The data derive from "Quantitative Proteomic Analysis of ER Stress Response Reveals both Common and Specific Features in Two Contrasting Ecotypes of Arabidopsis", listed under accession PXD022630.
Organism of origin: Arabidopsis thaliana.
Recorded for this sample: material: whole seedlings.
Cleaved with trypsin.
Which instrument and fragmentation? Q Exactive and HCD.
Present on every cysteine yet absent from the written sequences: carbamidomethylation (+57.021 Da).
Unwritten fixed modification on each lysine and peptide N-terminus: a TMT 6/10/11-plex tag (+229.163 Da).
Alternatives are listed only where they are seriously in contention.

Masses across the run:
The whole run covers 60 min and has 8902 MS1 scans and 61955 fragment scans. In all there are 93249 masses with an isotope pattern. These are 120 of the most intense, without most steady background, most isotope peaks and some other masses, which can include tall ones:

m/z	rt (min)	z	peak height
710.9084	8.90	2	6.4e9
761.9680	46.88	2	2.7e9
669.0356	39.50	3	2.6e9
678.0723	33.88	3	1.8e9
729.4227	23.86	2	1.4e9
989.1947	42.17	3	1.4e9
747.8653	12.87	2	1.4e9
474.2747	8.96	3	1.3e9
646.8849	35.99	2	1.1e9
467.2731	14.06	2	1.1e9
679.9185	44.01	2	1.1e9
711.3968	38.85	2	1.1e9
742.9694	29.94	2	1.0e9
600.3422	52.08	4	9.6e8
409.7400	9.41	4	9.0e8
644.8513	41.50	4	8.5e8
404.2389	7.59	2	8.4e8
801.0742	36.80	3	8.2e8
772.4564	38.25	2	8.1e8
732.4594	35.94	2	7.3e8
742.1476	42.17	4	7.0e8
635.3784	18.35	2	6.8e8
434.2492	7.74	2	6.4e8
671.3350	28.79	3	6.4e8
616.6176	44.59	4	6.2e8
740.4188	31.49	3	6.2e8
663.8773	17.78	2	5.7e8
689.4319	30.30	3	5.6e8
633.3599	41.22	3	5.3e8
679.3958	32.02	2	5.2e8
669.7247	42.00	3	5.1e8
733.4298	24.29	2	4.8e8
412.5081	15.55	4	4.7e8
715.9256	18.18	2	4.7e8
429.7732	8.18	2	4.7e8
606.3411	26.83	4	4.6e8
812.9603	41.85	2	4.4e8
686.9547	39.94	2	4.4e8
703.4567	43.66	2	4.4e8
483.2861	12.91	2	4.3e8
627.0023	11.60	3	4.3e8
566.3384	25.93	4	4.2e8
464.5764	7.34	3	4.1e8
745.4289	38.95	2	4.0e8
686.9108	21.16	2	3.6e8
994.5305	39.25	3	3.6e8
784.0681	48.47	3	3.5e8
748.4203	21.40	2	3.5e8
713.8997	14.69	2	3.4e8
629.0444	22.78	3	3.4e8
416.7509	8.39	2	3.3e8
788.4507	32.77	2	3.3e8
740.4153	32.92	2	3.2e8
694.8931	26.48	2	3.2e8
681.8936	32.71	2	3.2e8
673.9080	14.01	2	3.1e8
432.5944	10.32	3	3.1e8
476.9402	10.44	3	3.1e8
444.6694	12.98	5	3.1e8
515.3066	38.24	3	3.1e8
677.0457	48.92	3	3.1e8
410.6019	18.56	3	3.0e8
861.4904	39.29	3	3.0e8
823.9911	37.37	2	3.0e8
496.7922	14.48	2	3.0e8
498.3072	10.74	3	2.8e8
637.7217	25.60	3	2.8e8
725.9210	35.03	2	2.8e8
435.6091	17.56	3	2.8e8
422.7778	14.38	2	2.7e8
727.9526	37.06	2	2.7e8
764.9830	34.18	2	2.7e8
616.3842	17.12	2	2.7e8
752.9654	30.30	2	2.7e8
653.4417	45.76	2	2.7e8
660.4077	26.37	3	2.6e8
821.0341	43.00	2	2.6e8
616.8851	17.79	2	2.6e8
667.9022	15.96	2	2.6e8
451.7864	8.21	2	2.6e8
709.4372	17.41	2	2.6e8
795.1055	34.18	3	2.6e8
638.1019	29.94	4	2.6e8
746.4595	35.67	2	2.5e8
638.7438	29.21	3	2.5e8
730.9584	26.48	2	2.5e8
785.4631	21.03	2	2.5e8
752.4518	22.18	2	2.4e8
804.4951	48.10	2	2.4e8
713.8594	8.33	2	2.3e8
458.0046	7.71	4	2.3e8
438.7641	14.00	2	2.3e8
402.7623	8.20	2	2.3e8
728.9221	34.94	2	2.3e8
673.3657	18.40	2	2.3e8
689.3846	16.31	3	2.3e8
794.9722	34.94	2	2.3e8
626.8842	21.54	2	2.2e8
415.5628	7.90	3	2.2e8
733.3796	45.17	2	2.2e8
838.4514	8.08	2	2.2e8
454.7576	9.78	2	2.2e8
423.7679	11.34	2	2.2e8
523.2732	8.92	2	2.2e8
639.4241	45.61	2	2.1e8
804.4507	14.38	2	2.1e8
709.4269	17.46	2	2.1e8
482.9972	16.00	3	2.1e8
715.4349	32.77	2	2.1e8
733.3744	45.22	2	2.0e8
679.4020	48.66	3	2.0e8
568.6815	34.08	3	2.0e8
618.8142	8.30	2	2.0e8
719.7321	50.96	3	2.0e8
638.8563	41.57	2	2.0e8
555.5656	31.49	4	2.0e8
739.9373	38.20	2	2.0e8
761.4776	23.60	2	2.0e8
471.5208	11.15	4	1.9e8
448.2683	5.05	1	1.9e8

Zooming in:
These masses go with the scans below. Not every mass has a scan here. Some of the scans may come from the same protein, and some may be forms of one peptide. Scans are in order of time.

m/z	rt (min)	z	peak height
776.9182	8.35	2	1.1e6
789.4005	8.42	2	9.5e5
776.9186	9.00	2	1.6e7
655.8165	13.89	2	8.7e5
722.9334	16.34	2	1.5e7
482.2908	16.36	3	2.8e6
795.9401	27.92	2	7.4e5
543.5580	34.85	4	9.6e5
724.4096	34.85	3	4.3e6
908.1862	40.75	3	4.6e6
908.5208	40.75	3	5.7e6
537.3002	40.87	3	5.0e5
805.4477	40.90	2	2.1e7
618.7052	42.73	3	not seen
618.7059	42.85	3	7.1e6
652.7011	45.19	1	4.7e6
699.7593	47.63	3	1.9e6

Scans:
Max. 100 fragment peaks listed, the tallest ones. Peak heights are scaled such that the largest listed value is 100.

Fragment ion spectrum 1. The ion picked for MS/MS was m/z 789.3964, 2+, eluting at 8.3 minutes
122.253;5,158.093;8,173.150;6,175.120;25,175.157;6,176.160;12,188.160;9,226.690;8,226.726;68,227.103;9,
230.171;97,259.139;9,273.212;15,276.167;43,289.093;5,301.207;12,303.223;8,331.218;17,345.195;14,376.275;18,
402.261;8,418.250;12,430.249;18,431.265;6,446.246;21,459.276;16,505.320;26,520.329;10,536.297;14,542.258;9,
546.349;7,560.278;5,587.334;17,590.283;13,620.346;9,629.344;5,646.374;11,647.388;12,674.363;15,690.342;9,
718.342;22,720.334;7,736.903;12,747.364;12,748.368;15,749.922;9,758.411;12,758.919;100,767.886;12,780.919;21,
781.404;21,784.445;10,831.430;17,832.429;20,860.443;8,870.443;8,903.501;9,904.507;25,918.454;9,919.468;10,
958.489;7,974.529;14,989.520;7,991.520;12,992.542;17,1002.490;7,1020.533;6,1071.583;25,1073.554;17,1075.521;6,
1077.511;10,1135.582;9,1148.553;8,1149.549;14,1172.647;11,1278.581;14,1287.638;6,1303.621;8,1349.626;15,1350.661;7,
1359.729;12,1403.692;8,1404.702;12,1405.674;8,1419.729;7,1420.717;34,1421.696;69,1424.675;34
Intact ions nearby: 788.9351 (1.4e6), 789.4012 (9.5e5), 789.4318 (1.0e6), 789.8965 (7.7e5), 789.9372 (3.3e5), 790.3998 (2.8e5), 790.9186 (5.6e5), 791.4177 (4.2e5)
Possible sequences:
1. AECQISTGPETR (confidence 0.90)
From: Conserved oligomeric Golgi complex subunit 5 (COG5, Q9C9V9)
Peak identities:
mz,ion
158.093,y(1)-NH3
175.120,y(1)
230.171,whole tag
259.139,y(2)-NH3
273.212,a(1)
276.167,y(2)
301.207,b(1)
402.261,a(2)
430.249,b(2)
542.258,y(5)-NH3
590.283,b(3)
690.342,a(4)
718.342,b(4)
747.364,y(7)
831.430,b(5)
860.443,y(8)
918.454,b(6)
919.468,b(6) 13C
1002.490,b(7)-NH3
1148.553,y(10)
1403.692,b(11)
1404.702,b(11) 13C
Probably co-isolated: TQQSPSVDEK [z=2] - y(1) 376.275, b(2) 459.276, y(2) 505.320, b(3) 587.334, y(3) 620.346, b(4) 674.363, y(6) 903.501

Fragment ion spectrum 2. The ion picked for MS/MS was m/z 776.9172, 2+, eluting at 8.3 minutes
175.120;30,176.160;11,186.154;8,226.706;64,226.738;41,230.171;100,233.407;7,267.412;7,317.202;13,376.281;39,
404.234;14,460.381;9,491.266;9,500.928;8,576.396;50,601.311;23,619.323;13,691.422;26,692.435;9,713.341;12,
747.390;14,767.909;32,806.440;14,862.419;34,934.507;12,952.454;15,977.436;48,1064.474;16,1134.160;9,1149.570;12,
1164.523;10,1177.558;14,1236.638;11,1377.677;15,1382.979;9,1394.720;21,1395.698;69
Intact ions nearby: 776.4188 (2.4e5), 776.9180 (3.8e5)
Possible sequences:
1. SSSQQDDSLK (confidence 0.90)
From: MMS19 nucleotide excision repair protein homolog (MMS19, Q0WVF8)
Peak identities:
mz,ion
230.171,whole tag
317.202,b(1)
376.281,y(1)
404.234,b(2)
491.266,b(3)
576.396,y(3)
601.311,b(4)-H2O
619.323,b(4)
691.422,y(4)
692.435,y(4) 13C
747.390,b(5)
767.909,precursor-H2O++
806.440,y(5)
862.419,b(6)
934.507,y(6)
977.436,b(7)
1064.474,b(8)
1149.570,y(8)
1177.558,b(9)
1236.638,y(9)

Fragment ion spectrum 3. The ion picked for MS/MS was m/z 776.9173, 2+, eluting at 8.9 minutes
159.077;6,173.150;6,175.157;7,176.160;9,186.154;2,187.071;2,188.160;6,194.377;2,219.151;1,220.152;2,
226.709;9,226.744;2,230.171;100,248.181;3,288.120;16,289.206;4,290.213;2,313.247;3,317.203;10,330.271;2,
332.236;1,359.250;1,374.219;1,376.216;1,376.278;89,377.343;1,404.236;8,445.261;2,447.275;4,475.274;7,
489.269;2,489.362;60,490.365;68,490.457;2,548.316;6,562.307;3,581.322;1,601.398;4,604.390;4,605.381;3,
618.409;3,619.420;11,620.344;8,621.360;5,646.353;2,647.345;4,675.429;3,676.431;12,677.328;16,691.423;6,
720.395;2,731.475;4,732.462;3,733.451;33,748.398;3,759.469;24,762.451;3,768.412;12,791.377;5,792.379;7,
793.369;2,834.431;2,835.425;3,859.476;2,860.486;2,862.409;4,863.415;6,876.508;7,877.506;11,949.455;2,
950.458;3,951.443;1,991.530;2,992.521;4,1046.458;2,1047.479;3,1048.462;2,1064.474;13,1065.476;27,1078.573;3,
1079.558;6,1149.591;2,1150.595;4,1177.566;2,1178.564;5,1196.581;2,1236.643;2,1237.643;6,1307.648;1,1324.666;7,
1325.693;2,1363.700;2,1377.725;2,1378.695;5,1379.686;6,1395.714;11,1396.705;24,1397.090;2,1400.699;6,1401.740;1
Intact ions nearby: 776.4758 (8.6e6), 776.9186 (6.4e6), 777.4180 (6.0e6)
The same precursor as scan 2. Recurring here: scan 2's b(2), b(6), b(8), b(9), y(1), y(4), y(8) and y(9).
Possible sequences:
1. SSSQQDDSLK (confidence 0.65)
2. SSSQQDSDLK (confidence 0.25)
From: MMS19 nucleotide excision repair protein homolog (MMS19, Q0WVF8), if the peptide is right
Peak identities (top candidate):
mz,ion
230.171,whole tag
289.206,a(1)
290.213,a(1) 13C
317.203,b(1)
359.250,y(1)-NH3
376.278,y(1)
404.236,b(2)
489.362,y(2)
691.423,y(4)
768.412,precursor-NH3++
834.431,a(6)
862.409,b(6)
1046.458,b(8)-H2O
1064.474,b(8)
1149.591,y(8)
1177.566,b(9)
1236.643,y(9)

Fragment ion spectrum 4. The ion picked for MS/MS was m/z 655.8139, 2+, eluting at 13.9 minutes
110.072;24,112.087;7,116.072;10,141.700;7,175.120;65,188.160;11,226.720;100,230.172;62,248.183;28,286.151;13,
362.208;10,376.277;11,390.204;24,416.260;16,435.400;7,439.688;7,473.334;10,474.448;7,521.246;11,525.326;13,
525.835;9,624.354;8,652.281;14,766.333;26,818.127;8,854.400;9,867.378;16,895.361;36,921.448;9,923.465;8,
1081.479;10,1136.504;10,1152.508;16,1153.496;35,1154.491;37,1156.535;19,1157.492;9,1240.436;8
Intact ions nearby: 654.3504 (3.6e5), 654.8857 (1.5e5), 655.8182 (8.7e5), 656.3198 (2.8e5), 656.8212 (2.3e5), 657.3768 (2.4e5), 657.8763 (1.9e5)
Possible sequences:
1. CMMNELQR (confidence 0.90)
From: Dynamin-related protein 3A (DRP3A, Q8S944)
Peak identities:
mz,ion
112.087,imm(R-NH3)
175.120,y(1)
230.172,whole tag
286.151,y(2)-NH3
362.208,a(1)
390.204,b(1)
416.260,y(3)
521.246,b(2)
652.281,b(3)
766.333,b(4)
867.378,a(5)
895.361,b(5)
921.448,y(7)
1136.504,b(7)

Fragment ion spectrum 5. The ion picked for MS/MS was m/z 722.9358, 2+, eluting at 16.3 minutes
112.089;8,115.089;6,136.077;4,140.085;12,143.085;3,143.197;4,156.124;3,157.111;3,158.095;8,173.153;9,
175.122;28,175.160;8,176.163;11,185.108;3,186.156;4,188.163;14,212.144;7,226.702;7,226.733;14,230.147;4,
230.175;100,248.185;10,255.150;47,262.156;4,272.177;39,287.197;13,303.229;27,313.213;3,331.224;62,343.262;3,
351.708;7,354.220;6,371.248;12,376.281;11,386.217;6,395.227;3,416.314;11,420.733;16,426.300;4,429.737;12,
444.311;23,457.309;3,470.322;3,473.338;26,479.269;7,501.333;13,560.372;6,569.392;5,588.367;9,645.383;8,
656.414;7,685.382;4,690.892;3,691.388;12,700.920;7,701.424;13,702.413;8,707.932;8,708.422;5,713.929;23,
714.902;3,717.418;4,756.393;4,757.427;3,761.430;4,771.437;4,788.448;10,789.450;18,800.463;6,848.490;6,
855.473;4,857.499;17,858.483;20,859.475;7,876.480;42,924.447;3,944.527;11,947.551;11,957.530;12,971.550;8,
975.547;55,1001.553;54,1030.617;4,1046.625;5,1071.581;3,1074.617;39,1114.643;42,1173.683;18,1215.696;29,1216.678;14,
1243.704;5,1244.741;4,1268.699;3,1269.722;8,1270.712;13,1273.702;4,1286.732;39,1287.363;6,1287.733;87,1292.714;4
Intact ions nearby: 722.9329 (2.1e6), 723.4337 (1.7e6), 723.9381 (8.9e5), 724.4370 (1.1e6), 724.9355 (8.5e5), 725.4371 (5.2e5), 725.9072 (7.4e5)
Possible sequences:
1. TLGSGGSSVVVPR (confidence 0.99)
From: Ubiquitin-conjugating enzyme E2 variant 1D (UEV1D, Q9SVD7)
Peak identities:
mz,ion
112.089,imm(R-NH3)
157.111,y(1)-H2O
158.095,y(1)-NH3
175.122,y(1)
230.175,whole tag
255.150,y(2)-NH3
272.177,y(2)
303.229,a(1)
331.224,b(1)
354.220,y(3)-NH3
371.248,y(3)
416.314,a(2)
426.300,b(2)-H2O
444.311,b(2)
470.322,y(4)
473.338,a(3)
501.333,b(3)
560.372,a(4)
569.392,y(5)
588.367,b(4)
645.383,b(5)
656.414,y(6)
702.413,b(6)
713.929,precursor-H2O++
771.437,b(7)-H2O
789.450,b(7)
848.490,a(8)
857.499,y(9)
876.480,b(8)
944.527,y(10)
947.551,a(9)
957.530,b(9)-H2O
975.547,b(9)
1001.553,y(11)
1046.625,a(10)
1074.617,b(10)
1114.643,y(12)
1173.683,b(11)

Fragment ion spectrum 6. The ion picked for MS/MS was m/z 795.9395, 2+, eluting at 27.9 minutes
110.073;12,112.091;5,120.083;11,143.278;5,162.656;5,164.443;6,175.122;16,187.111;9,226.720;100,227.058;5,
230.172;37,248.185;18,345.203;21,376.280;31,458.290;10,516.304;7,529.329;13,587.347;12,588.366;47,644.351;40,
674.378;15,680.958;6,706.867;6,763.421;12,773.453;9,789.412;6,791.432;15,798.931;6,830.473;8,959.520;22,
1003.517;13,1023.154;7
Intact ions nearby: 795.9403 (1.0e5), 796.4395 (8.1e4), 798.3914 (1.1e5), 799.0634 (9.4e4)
Possible sequences:
1. DLADFPDPDK (confidence 0.95)
From: Conserved oligomeric Golgi complex subunit 5 (COG5, Q9C9V9)
Peak identities:
mz,ion
120.083,imm(F)
230.172,whole tag
345.203,b(1)
376.280,y(1)
458.290,b(2)
529.329,b(3)
588.366,y(3)
644.351,b(4)
791.432,b(5)
1003.517,b(7)

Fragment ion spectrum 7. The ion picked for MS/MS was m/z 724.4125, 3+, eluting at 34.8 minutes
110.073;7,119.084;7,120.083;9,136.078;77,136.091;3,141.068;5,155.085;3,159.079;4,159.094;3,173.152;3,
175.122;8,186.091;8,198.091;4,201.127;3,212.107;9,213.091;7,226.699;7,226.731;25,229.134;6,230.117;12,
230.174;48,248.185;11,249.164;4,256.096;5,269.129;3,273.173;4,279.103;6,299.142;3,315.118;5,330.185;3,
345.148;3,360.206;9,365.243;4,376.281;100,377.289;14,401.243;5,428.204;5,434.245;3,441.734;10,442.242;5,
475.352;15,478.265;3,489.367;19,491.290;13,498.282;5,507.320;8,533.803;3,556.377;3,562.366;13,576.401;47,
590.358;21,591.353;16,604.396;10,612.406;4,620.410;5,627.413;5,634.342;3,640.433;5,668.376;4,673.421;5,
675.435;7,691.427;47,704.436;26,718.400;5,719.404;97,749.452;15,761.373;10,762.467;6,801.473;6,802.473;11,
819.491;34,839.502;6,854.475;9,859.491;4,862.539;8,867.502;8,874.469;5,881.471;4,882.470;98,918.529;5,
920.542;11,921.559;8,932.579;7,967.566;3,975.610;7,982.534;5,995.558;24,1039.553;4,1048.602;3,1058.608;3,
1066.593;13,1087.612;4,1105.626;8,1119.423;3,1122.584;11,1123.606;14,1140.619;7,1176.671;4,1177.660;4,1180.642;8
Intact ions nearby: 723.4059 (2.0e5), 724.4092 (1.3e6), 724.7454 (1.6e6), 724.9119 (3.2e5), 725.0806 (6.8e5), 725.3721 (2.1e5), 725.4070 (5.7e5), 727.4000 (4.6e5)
Possible sequences:
1. M(ox)TILYDGTVLGSAEVK (confidence 0.99)
From: hypothetical protein (AT9943_LOCUS12726, A0A7G2ERH4)
Peak identities:
mz,ion
136.078,imm(Y)
230.174,whole tag
345.148,int GSAE
376.281,y(1)
377.289,y(1) 13C
401.243,y(6)-H2O++
475.352,y(2)
478.265,b(2)
507.320,y(8)-H2O++
591.353,b(3)
604.396,y(3)
640.433,b(4)-CH4SO
675.435,y(4)
704.436,b(4)
762.467,y(5)
801.473,y(6)-H2O
802.473,y(6)-NH3
819.491,y(6)
839.502,a(5)
867.502,b(5)
918.529,b(6)-CH4SO
932.579,y(7)
982.534,b(6)
1039.553,b(7)
1122.584,b(8)-H2O
1140.619,b(8)
Probably co-isolated: FNVEYIAGGATQNSIK [z=3] - y(2) 489.367, b(2) 491.290, y(3) 576.401, b(3) 590.358, b(4) 719.404, b(5) 882.470, b(6) 995.558, b(7) 1066.593, b(8) 1123.606, b(9) 1180.642

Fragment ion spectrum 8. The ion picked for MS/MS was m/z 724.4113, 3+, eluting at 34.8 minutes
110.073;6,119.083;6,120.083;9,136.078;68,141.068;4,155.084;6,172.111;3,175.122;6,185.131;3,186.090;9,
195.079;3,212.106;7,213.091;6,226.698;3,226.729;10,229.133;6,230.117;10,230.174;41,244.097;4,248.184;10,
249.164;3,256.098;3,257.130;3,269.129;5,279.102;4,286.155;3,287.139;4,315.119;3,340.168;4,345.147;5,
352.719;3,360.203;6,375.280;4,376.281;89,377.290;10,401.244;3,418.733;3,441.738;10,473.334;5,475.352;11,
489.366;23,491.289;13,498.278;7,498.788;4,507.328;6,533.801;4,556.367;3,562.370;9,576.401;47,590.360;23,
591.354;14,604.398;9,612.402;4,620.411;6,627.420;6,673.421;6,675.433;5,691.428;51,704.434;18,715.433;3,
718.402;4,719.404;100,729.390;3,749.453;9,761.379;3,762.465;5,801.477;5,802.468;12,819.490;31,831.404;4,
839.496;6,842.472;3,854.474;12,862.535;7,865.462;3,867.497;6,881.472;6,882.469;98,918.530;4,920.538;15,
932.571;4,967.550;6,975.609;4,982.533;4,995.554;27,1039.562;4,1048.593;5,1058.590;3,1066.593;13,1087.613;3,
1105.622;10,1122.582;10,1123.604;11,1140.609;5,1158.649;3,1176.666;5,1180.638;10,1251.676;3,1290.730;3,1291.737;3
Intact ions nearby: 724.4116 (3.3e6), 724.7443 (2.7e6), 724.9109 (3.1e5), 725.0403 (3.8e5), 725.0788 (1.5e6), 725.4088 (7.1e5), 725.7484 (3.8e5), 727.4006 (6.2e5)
The same precursor as scan 7 and at about the same time. Recurring here: scan 7's b(8), y(1), y(2), y(3), y(4), y(5), y(6) and y(7).
Possible sequences:
1. M(ox)TILYDGTVLGSAEVK (confidence 0.99)
From: hypothetical protein (AT9943_LOCUS12726, A0A7G2ERH4)
Peak identities:
mz,ion
136.078,imm(Y)
230.174,whole tag
345.147,int GSAE
376.281,y(1)
377.290,y(1) 13C
401.244,y(6)-H2O++
475.352,y(2)
507.328,y(8)-H2O++
591.354,b(3)
604.398,y(3)
675.433,y(4)
704.434,b(4)
718.402,precursor-H2O+++
762.465,y(5)
801.477,y(6)-H2O
802.468,y(6)-NH3
819.490,y(6)
839.496,a(5)
867.497,b(5)
918.530,b(6)-CH4SO
932.571,y(7)
982.533,b(6)
1039.562,b(7)
1122.582,b(8)-H2O
1140.609,b(8)
Probably co-isolated: FNVEYIAGGATQNSIK [z=3] - y(2) 489.366, b(2) 491.289, y(3) 576.401, b(3) 590.360, b(4) 719.404, b(5) 882.469, b(6) 995.554, b(7) 1066.593, b(8) 1123.604, b(9) 1180.638, b(10) 1251.676

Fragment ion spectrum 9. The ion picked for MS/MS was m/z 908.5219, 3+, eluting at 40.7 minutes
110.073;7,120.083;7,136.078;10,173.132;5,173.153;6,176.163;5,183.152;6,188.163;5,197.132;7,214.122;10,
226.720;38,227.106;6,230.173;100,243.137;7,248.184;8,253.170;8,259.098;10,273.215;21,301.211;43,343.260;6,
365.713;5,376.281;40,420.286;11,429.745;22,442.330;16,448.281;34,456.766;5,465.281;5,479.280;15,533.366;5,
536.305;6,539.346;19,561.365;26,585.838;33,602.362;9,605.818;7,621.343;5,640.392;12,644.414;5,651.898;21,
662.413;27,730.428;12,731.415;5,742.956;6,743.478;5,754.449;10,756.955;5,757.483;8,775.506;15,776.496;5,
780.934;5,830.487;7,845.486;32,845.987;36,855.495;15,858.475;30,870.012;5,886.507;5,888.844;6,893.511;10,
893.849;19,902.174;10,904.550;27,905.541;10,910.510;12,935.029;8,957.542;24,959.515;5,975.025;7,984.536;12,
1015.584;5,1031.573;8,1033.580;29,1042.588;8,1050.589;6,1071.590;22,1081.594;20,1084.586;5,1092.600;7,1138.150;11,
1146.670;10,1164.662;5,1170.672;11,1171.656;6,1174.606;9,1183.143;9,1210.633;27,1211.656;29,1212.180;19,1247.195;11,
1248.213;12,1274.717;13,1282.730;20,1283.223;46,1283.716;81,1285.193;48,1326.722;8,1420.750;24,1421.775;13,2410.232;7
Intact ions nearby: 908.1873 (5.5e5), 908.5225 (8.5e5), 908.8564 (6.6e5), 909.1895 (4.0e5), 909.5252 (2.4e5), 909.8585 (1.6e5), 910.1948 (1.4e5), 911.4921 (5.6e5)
Possible sequences:
1. AFLTLEELRPLPEETNTYK as its M+1 isotope (confidence 0.99)
From: Prefoldin subunit 1 (PFD1, Q94AF7)
Peak identities:
mz,ion
120.083,imm(F)
136.078,imm(Y)
230.173,whole tag
273.215,a(1)
301.211,b(1)
376.281,y(1)
420.286,a(2)
448.281,b(2)
533.366,a(3)
539.346,y(2)
561.365,b(3)
605.818,y(8)++
640.392,y(3)
644.414,b(4)-H2O
651.898,b(9)++
662.413,b(4)
754.449,y(4)
756.955,b(11)++
757.483,b(5)-H2O
775.506,b(5)
776.496,b(5) 13C
845.486,y(12)++
845.987,y(12)++ 13C
855.495,y(5)
870.012,b(13)++
902.174,precursor-H2O+++
904.550,b(6)
905.541,b(6) 13C
984.536,y(6)
1015.584,b(7)-H2O
1033.580,b(7)
1081.594,y(16)++
1092.600,b(17)++
1138.150,y(17)++
1146.670,b(8)
1210.633,y(8)
1211.656,y(18)++
1420.750,y(10)
1421.775,y(10) 13C

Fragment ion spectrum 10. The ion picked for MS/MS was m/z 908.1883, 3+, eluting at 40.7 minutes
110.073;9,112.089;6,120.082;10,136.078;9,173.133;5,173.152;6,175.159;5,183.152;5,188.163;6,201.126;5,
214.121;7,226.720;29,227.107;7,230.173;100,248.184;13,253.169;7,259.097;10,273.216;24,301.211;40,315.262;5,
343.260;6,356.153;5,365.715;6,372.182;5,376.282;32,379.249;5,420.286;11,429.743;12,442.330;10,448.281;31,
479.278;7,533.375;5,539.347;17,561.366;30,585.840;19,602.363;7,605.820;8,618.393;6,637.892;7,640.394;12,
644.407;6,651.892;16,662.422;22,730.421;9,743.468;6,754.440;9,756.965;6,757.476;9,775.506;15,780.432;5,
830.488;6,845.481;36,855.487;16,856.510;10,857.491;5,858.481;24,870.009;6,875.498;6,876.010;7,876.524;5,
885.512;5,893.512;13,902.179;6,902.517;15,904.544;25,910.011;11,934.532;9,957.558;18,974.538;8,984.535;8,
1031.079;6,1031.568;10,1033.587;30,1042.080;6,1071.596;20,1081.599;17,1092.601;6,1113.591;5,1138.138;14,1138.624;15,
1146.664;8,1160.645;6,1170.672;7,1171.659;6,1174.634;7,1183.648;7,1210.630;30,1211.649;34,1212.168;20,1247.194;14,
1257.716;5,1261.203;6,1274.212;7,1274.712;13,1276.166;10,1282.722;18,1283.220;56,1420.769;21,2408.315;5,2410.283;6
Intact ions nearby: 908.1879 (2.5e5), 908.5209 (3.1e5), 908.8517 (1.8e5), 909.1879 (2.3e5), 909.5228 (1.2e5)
Possible sequences:
1. AFLTLEELRPLPEETNTYK (confidence 0.99)
From: Prefoldin subunit 1 (PFD1, Q94AF7)
Peak identities:
mz,ion
112.089,imm(R-NH3)
120.082,imm(F)
136.078,imm(Y)
227.107,int PE
230.173,whole tag
259.097,int EE
273.216,a(1)
301.211,b(1)
356.153,int PEE
372.182,int LEE
376.282,y(1)
420.286,a(2)
448.281,b(2)
533.375,a(3)
539.347,y(2)
561.366,b(3)
605.820,y(8)++
640.394,y(3)
644.407,b(4)-H2O
651.892,b(9)++
662.422,b(4)
754.440,y(4)
756.965,b(11)++
757.476,b(11)++ 13C
775.506,b(5)
780.432,y(11)-NH3++
845.481,y(12)++
855.487,y(5)
870.009,b(13)++
902.179,precursor-H2O+++
902.517,precursor-NH3+++
904.544,b(6)
910.011,y(13)++
934.532,b(14)++
974.538,y(14)++
984.535,y(6)
1031.079,y(15)++
1031.568,y(15)++ 13C
1033.587,b(7)
1042.080,b(16)++
1081.599,y(16)++
1092.601,b(17)++
1113.591,y(7)
1138.138,y(17)++
1138.624,y(17)++ 13C
1146.664,b(8)
1210.630,y(8)
1211.649,y(8) 13C
1420.769,y(10)

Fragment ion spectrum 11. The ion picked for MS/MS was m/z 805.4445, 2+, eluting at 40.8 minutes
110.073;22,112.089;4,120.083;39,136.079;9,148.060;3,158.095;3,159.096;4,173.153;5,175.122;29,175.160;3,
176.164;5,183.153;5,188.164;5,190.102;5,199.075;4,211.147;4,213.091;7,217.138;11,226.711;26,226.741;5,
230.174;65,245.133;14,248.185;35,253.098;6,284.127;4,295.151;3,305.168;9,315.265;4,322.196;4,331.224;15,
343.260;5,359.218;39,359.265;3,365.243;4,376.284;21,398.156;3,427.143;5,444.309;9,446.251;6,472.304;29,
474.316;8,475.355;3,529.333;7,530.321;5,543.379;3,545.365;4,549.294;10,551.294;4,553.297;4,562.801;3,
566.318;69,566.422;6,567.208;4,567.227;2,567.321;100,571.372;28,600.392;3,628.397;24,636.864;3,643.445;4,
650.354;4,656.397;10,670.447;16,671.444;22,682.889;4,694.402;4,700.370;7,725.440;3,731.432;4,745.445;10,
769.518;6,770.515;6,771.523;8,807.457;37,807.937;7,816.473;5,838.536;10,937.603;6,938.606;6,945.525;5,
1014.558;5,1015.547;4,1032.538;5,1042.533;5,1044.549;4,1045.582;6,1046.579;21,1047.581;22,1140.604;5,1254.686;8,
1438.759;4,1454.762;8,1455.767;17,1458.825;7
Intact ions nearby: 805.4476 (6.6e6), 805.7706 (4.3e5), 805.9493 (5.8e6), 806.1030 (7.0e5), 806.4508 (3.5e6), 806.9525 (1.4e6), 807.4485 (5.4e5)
Possible sequences:
1. EIVVVCDPFFR (confidence 0.99)
From: 2-C-methyl-D-erythritol 4-phosphate cytidylyltransferase, chloroplastic (ISPD, P69834)
Peak identities:
mz,ion
112.089,imm(R-NH3)
120.083,imm(F)
158.095,y(1)-NH3
175.122,y(1)
230.174,whole tag
305.168,y(2)-NH3
322.196,y(2)
331.224,a(1)
359.218,b(1)
444.309,a(2)
472.304,b(2)
543.379,a(3)
549.294,y(4)-NH3
566.318,y(4)
571.372,b(3)
670.447,b(4)
769.518,b(5)

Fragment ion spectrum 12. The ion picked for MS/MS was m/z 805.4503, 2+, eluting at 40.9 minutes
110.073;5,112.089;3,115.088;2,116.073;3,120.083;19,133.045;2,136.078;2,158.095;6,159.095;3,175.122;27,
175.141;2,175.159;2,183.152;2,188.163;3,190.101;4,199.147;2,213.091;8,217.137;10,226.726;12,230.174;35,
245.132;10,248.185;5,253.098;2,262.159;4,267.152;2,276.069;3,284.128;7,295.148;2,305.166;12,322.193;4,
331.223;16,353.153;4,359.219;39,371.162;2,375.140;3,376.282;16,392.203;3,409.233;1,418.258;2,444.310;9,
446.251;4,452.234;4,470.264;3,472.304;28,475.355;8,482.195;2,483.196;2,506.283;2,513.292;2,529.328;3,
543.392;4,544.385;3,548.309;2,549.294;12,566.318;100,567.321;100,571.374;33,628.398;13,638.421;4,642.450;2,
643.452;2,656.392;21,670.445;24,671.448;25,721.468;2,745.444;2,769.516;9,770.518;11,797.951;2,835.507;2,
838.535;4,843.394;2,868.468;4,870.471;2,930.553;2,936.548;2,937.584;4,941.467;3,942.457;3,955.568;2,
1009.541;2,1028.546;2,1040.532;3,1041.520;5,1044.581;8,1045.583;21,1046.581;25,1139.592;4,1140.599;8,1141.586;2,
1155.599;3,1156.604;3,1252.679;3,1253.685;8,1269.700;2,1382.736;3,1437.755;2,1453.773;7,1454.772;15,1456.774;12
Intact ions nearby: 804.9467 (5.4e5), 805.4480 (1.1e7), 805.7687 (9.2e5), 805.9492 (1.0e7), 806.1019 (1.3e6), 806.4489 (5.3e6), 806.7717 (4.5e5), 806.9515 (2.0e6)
Same precursor as scan 11 and at about the same time. Recurring here: scan 11's b(1), b(2), b(3), b(4), b(5), y(1), y(2) and y(4).
Possible sequences:
1. EIVVVCDPFFR (confidence 0.99)
From: 2-C-methyl-D-erythritol 4-phosphate cytidylyltransferase, chloroplastic (ISPD, P69834)
Peak identities:
mz,ion
112.089,imm(R-NH3)
120.083,imm(F)
133.045,imm(C(cam))
158.095,y(1)-NH3
175.122,y(1)
230.174,whole tag
305.166,y(2)-NH3
322.193,y(2)
331.223,a(1)
359.219,b(1)
375.140,int VCD
392.203,int PFF
444.310,a(2)
452.234,y(3)-NH3
472.304,b(2)
548.309,y(4)-H2O
549.294,y(4)-NH3
566.318,y(4)
571.374,b(3)
642.450,a(4)
670.445,b(4)
769.516,b(5)
1044.581,b(7)

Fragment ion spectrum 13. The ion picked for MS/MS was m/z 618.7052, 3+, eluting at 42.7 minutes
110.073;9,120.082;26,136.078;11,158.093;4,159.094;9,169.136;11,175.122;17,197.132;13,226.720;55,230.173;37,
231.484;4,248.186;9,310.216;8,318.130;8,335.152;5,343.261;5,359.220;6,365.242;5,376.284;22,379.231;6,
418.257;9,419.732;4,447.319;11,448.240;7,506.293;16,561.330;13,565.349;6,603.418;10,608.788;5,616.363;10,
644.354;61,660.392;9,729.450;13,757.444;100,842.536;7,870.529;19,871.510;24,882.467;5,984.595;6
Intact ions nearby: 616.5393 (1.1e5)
Possible sequences:
1. TSPELLLNPVLICR (confidence 0.99)
From: Actin-related protein 2/3 complex subunit 4 (ARPC4, F4JUL9)
Peak identities:
mz,ion
158.093,y(1)-NH3
169.136,int PV-CO
175.122,y(1)
197.132,int PV
230.173,whole tag
310.216,int PVL
318.130,y(2)-NH3
335.152,y(2)
379.231,y(6)++
418.257,b(2)
448.240,y(3)
561.330,y(4)
616.363,a(4)
644.354,b(4)
660.392,y(5)
729.450,a(5)
757.444,b(5)
842.536,a(6)
870.529,b(6)
871.510,y(7)
984.595,y(8)

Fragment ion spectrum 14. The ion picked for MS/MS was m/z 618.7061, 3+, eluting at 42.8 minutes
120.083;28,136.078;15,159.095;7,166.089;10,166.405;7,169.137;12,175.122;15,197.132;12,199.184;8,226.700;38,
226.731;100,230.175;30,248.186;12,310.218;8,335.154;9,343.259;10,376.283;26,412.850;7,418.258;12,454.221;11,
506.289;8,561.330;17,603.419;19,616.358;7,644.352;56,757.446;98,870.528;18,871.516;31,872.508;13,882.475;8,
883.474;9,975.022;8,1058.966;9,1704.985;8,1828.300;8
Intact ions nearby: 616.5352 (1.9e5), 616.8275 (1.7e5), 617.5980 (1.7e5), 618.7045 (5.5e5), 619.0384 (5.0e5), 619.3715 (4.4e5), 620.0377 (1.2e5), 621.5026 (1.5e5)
The same precursor as scan 13 and at about the same time. The peaks in common include scan 13's b(2), b(4), b(5), b(6), y(1), y(2), y(4) and y(7).
Possible sequences:
1. TSPELLLNPVLICR (confidence 0.99)
From: Actin-related protein 2/3 complex subunit 4 (ARPC4, F4JUL9)
Peak identities:
mz,ion
175.122,y(1)
230.175,whole tag
310.218,int PVL
335.154,y(2)
418.258,b(2)
561.330,y(4)
616.358,a(4)
644.352,b(4)
757.446,b(5)
870.528,b(6)
871.516,y(7)
872.508,y(7) 13C

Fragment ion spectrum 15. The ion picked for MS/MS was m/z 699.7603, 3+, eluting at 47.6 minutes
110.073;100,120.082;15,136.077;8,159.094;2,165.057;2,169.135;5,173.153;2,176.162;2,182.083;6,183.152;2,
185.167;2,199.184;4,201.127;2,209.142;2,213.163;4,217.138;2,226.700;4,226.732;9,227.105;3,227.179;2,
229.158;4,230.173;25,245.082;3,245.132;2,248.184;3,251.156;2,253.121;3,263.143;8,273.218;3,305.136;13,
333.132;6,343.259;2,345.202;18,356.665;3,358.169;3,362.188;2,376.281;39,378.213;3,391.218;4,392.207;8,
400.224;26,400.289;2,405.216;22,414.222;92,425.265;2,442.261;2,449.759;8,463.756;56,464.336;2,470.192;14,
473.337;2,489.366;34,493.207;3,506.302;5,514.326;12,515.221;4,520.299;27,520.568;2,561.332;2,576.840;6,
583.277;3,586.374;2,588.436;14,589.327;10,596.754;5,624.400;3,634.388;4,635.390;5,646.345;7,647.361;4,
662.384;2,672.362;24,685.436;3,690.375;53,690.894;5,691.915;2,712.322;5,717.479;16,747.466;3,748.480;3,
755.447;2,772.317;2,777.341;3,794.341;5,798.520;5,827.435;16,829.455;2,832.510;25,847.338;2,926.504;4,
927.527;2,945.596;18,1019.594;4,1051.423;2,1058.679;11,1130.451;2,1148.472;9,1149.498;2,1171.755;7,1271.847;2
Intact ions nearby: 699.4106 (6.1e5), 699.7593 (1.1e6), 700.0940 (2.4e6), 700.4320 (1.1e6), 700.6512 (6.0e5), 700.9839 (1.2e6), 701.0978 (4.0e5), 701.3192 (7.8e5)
Possible sequences:
1. DPFTHVLLLDEVIK (confidence 0.99)
From: Conserved oligomeric Golgi complex subunit 5 (COG5, Q9C9V9)
Peak identities:
mz,ion
110.073,imm(H)
120.082,imm(F)
185.167,int VL-CO
199.184,int LL-CO
213.163,int VL
217.138,int PF-CO
227.179,int LL
230.173,whole tag
245.082,int DE
245.132,int PF
345.202,b(1)
358.169,int LDE
376.281,y(1)
405.216,b(5)-H2O++
414.222,b(5)++
442.261,b(2)
463.756,b(6)++
489.366,y(2)
520.299,b(7)++
561.332,a(3)
576.840,b(8)++
588.436,y(3)
589.327,b(3)
662.384,a(4)
672.362,b(4)-H2O
690.375,b(4)
690.894,b(10)++
717.479,y(4)
827.435,b(5)
832.510,y(5)
926.504,b(6)
945.596,y(6)
1058.679,y(7)
1171.755,y(8)

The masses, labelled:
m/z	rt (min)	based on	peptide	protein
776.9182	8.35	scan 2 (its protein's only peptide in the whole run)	SSSQQDDSLK	MMS19 (rests on one peptide)
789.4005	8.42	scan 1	AECQISTGPETR	COG5
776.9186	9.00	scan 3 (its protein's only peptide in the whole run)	SSSQQDDSLK (uncertain)	MMS19, if the peptide is right (rests on one peptide)
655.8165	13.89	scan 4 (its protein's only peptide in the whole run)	CMMNELQR	DRP3A (rests on one peptide)
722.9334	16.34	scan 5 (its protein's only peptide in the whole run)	TLGSGGSSVVVPR	UEV1D (rests on one peptide)
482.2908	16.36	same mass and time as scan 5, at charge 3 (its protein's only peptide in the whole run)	TLGSGGSSVVVPR	UEV1D (rests on one peptide)
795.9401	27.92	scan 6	DLADFPDPDK	COG5
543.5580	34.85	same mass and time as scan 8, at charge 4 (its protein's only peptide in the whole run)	M(ox)TILYDGTVLGSAEVK	hypothetical protein (A0A7G2ERH4) (rests on one peptide)
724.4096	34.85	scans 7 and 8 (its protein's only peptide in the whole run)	M(ox)TILYDGTVLGSAEVK	hypothetical protein (A0A7G2ERH4) (rests on one peptide)
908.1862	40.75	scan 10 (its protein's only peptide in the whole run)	AFLTLEELRPLPEETNTYK	PFD1 (rests on one peptide)
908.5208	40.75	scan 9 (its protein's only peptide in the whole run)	AFLTLEELRPLPEETNTYK as its M+1 isotope	PFD1 (rests on one peptide)
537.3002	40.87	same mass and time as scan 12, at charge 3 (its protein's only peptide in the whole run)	EIVVVCDPFFR	ISPD (rests on one peptide)
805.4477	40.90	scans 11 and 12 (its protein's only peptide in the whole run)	EIVVVCDPFFR	ISPD (rests on one peptide)
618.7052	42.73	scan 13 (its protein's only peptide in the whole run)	TSPELLLNPVLICR	ARPC4 (rests on one peptide)
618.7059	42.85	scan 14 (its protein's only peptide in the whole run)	TSPELLLNPVLICR	ARPC4 (rests on one peptide)
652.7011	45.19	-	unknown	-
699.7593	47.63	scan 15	DPFTHVLLLDEVIK	COG5

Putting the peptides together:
- Scans 1, 6 and 15: 3 peptides of Conserved oligomeric Golgi complex subunit 5 (COG5, Q9C9V9). These scans cover residues 182-191, 355-368 and 523-534 of its 832 residues.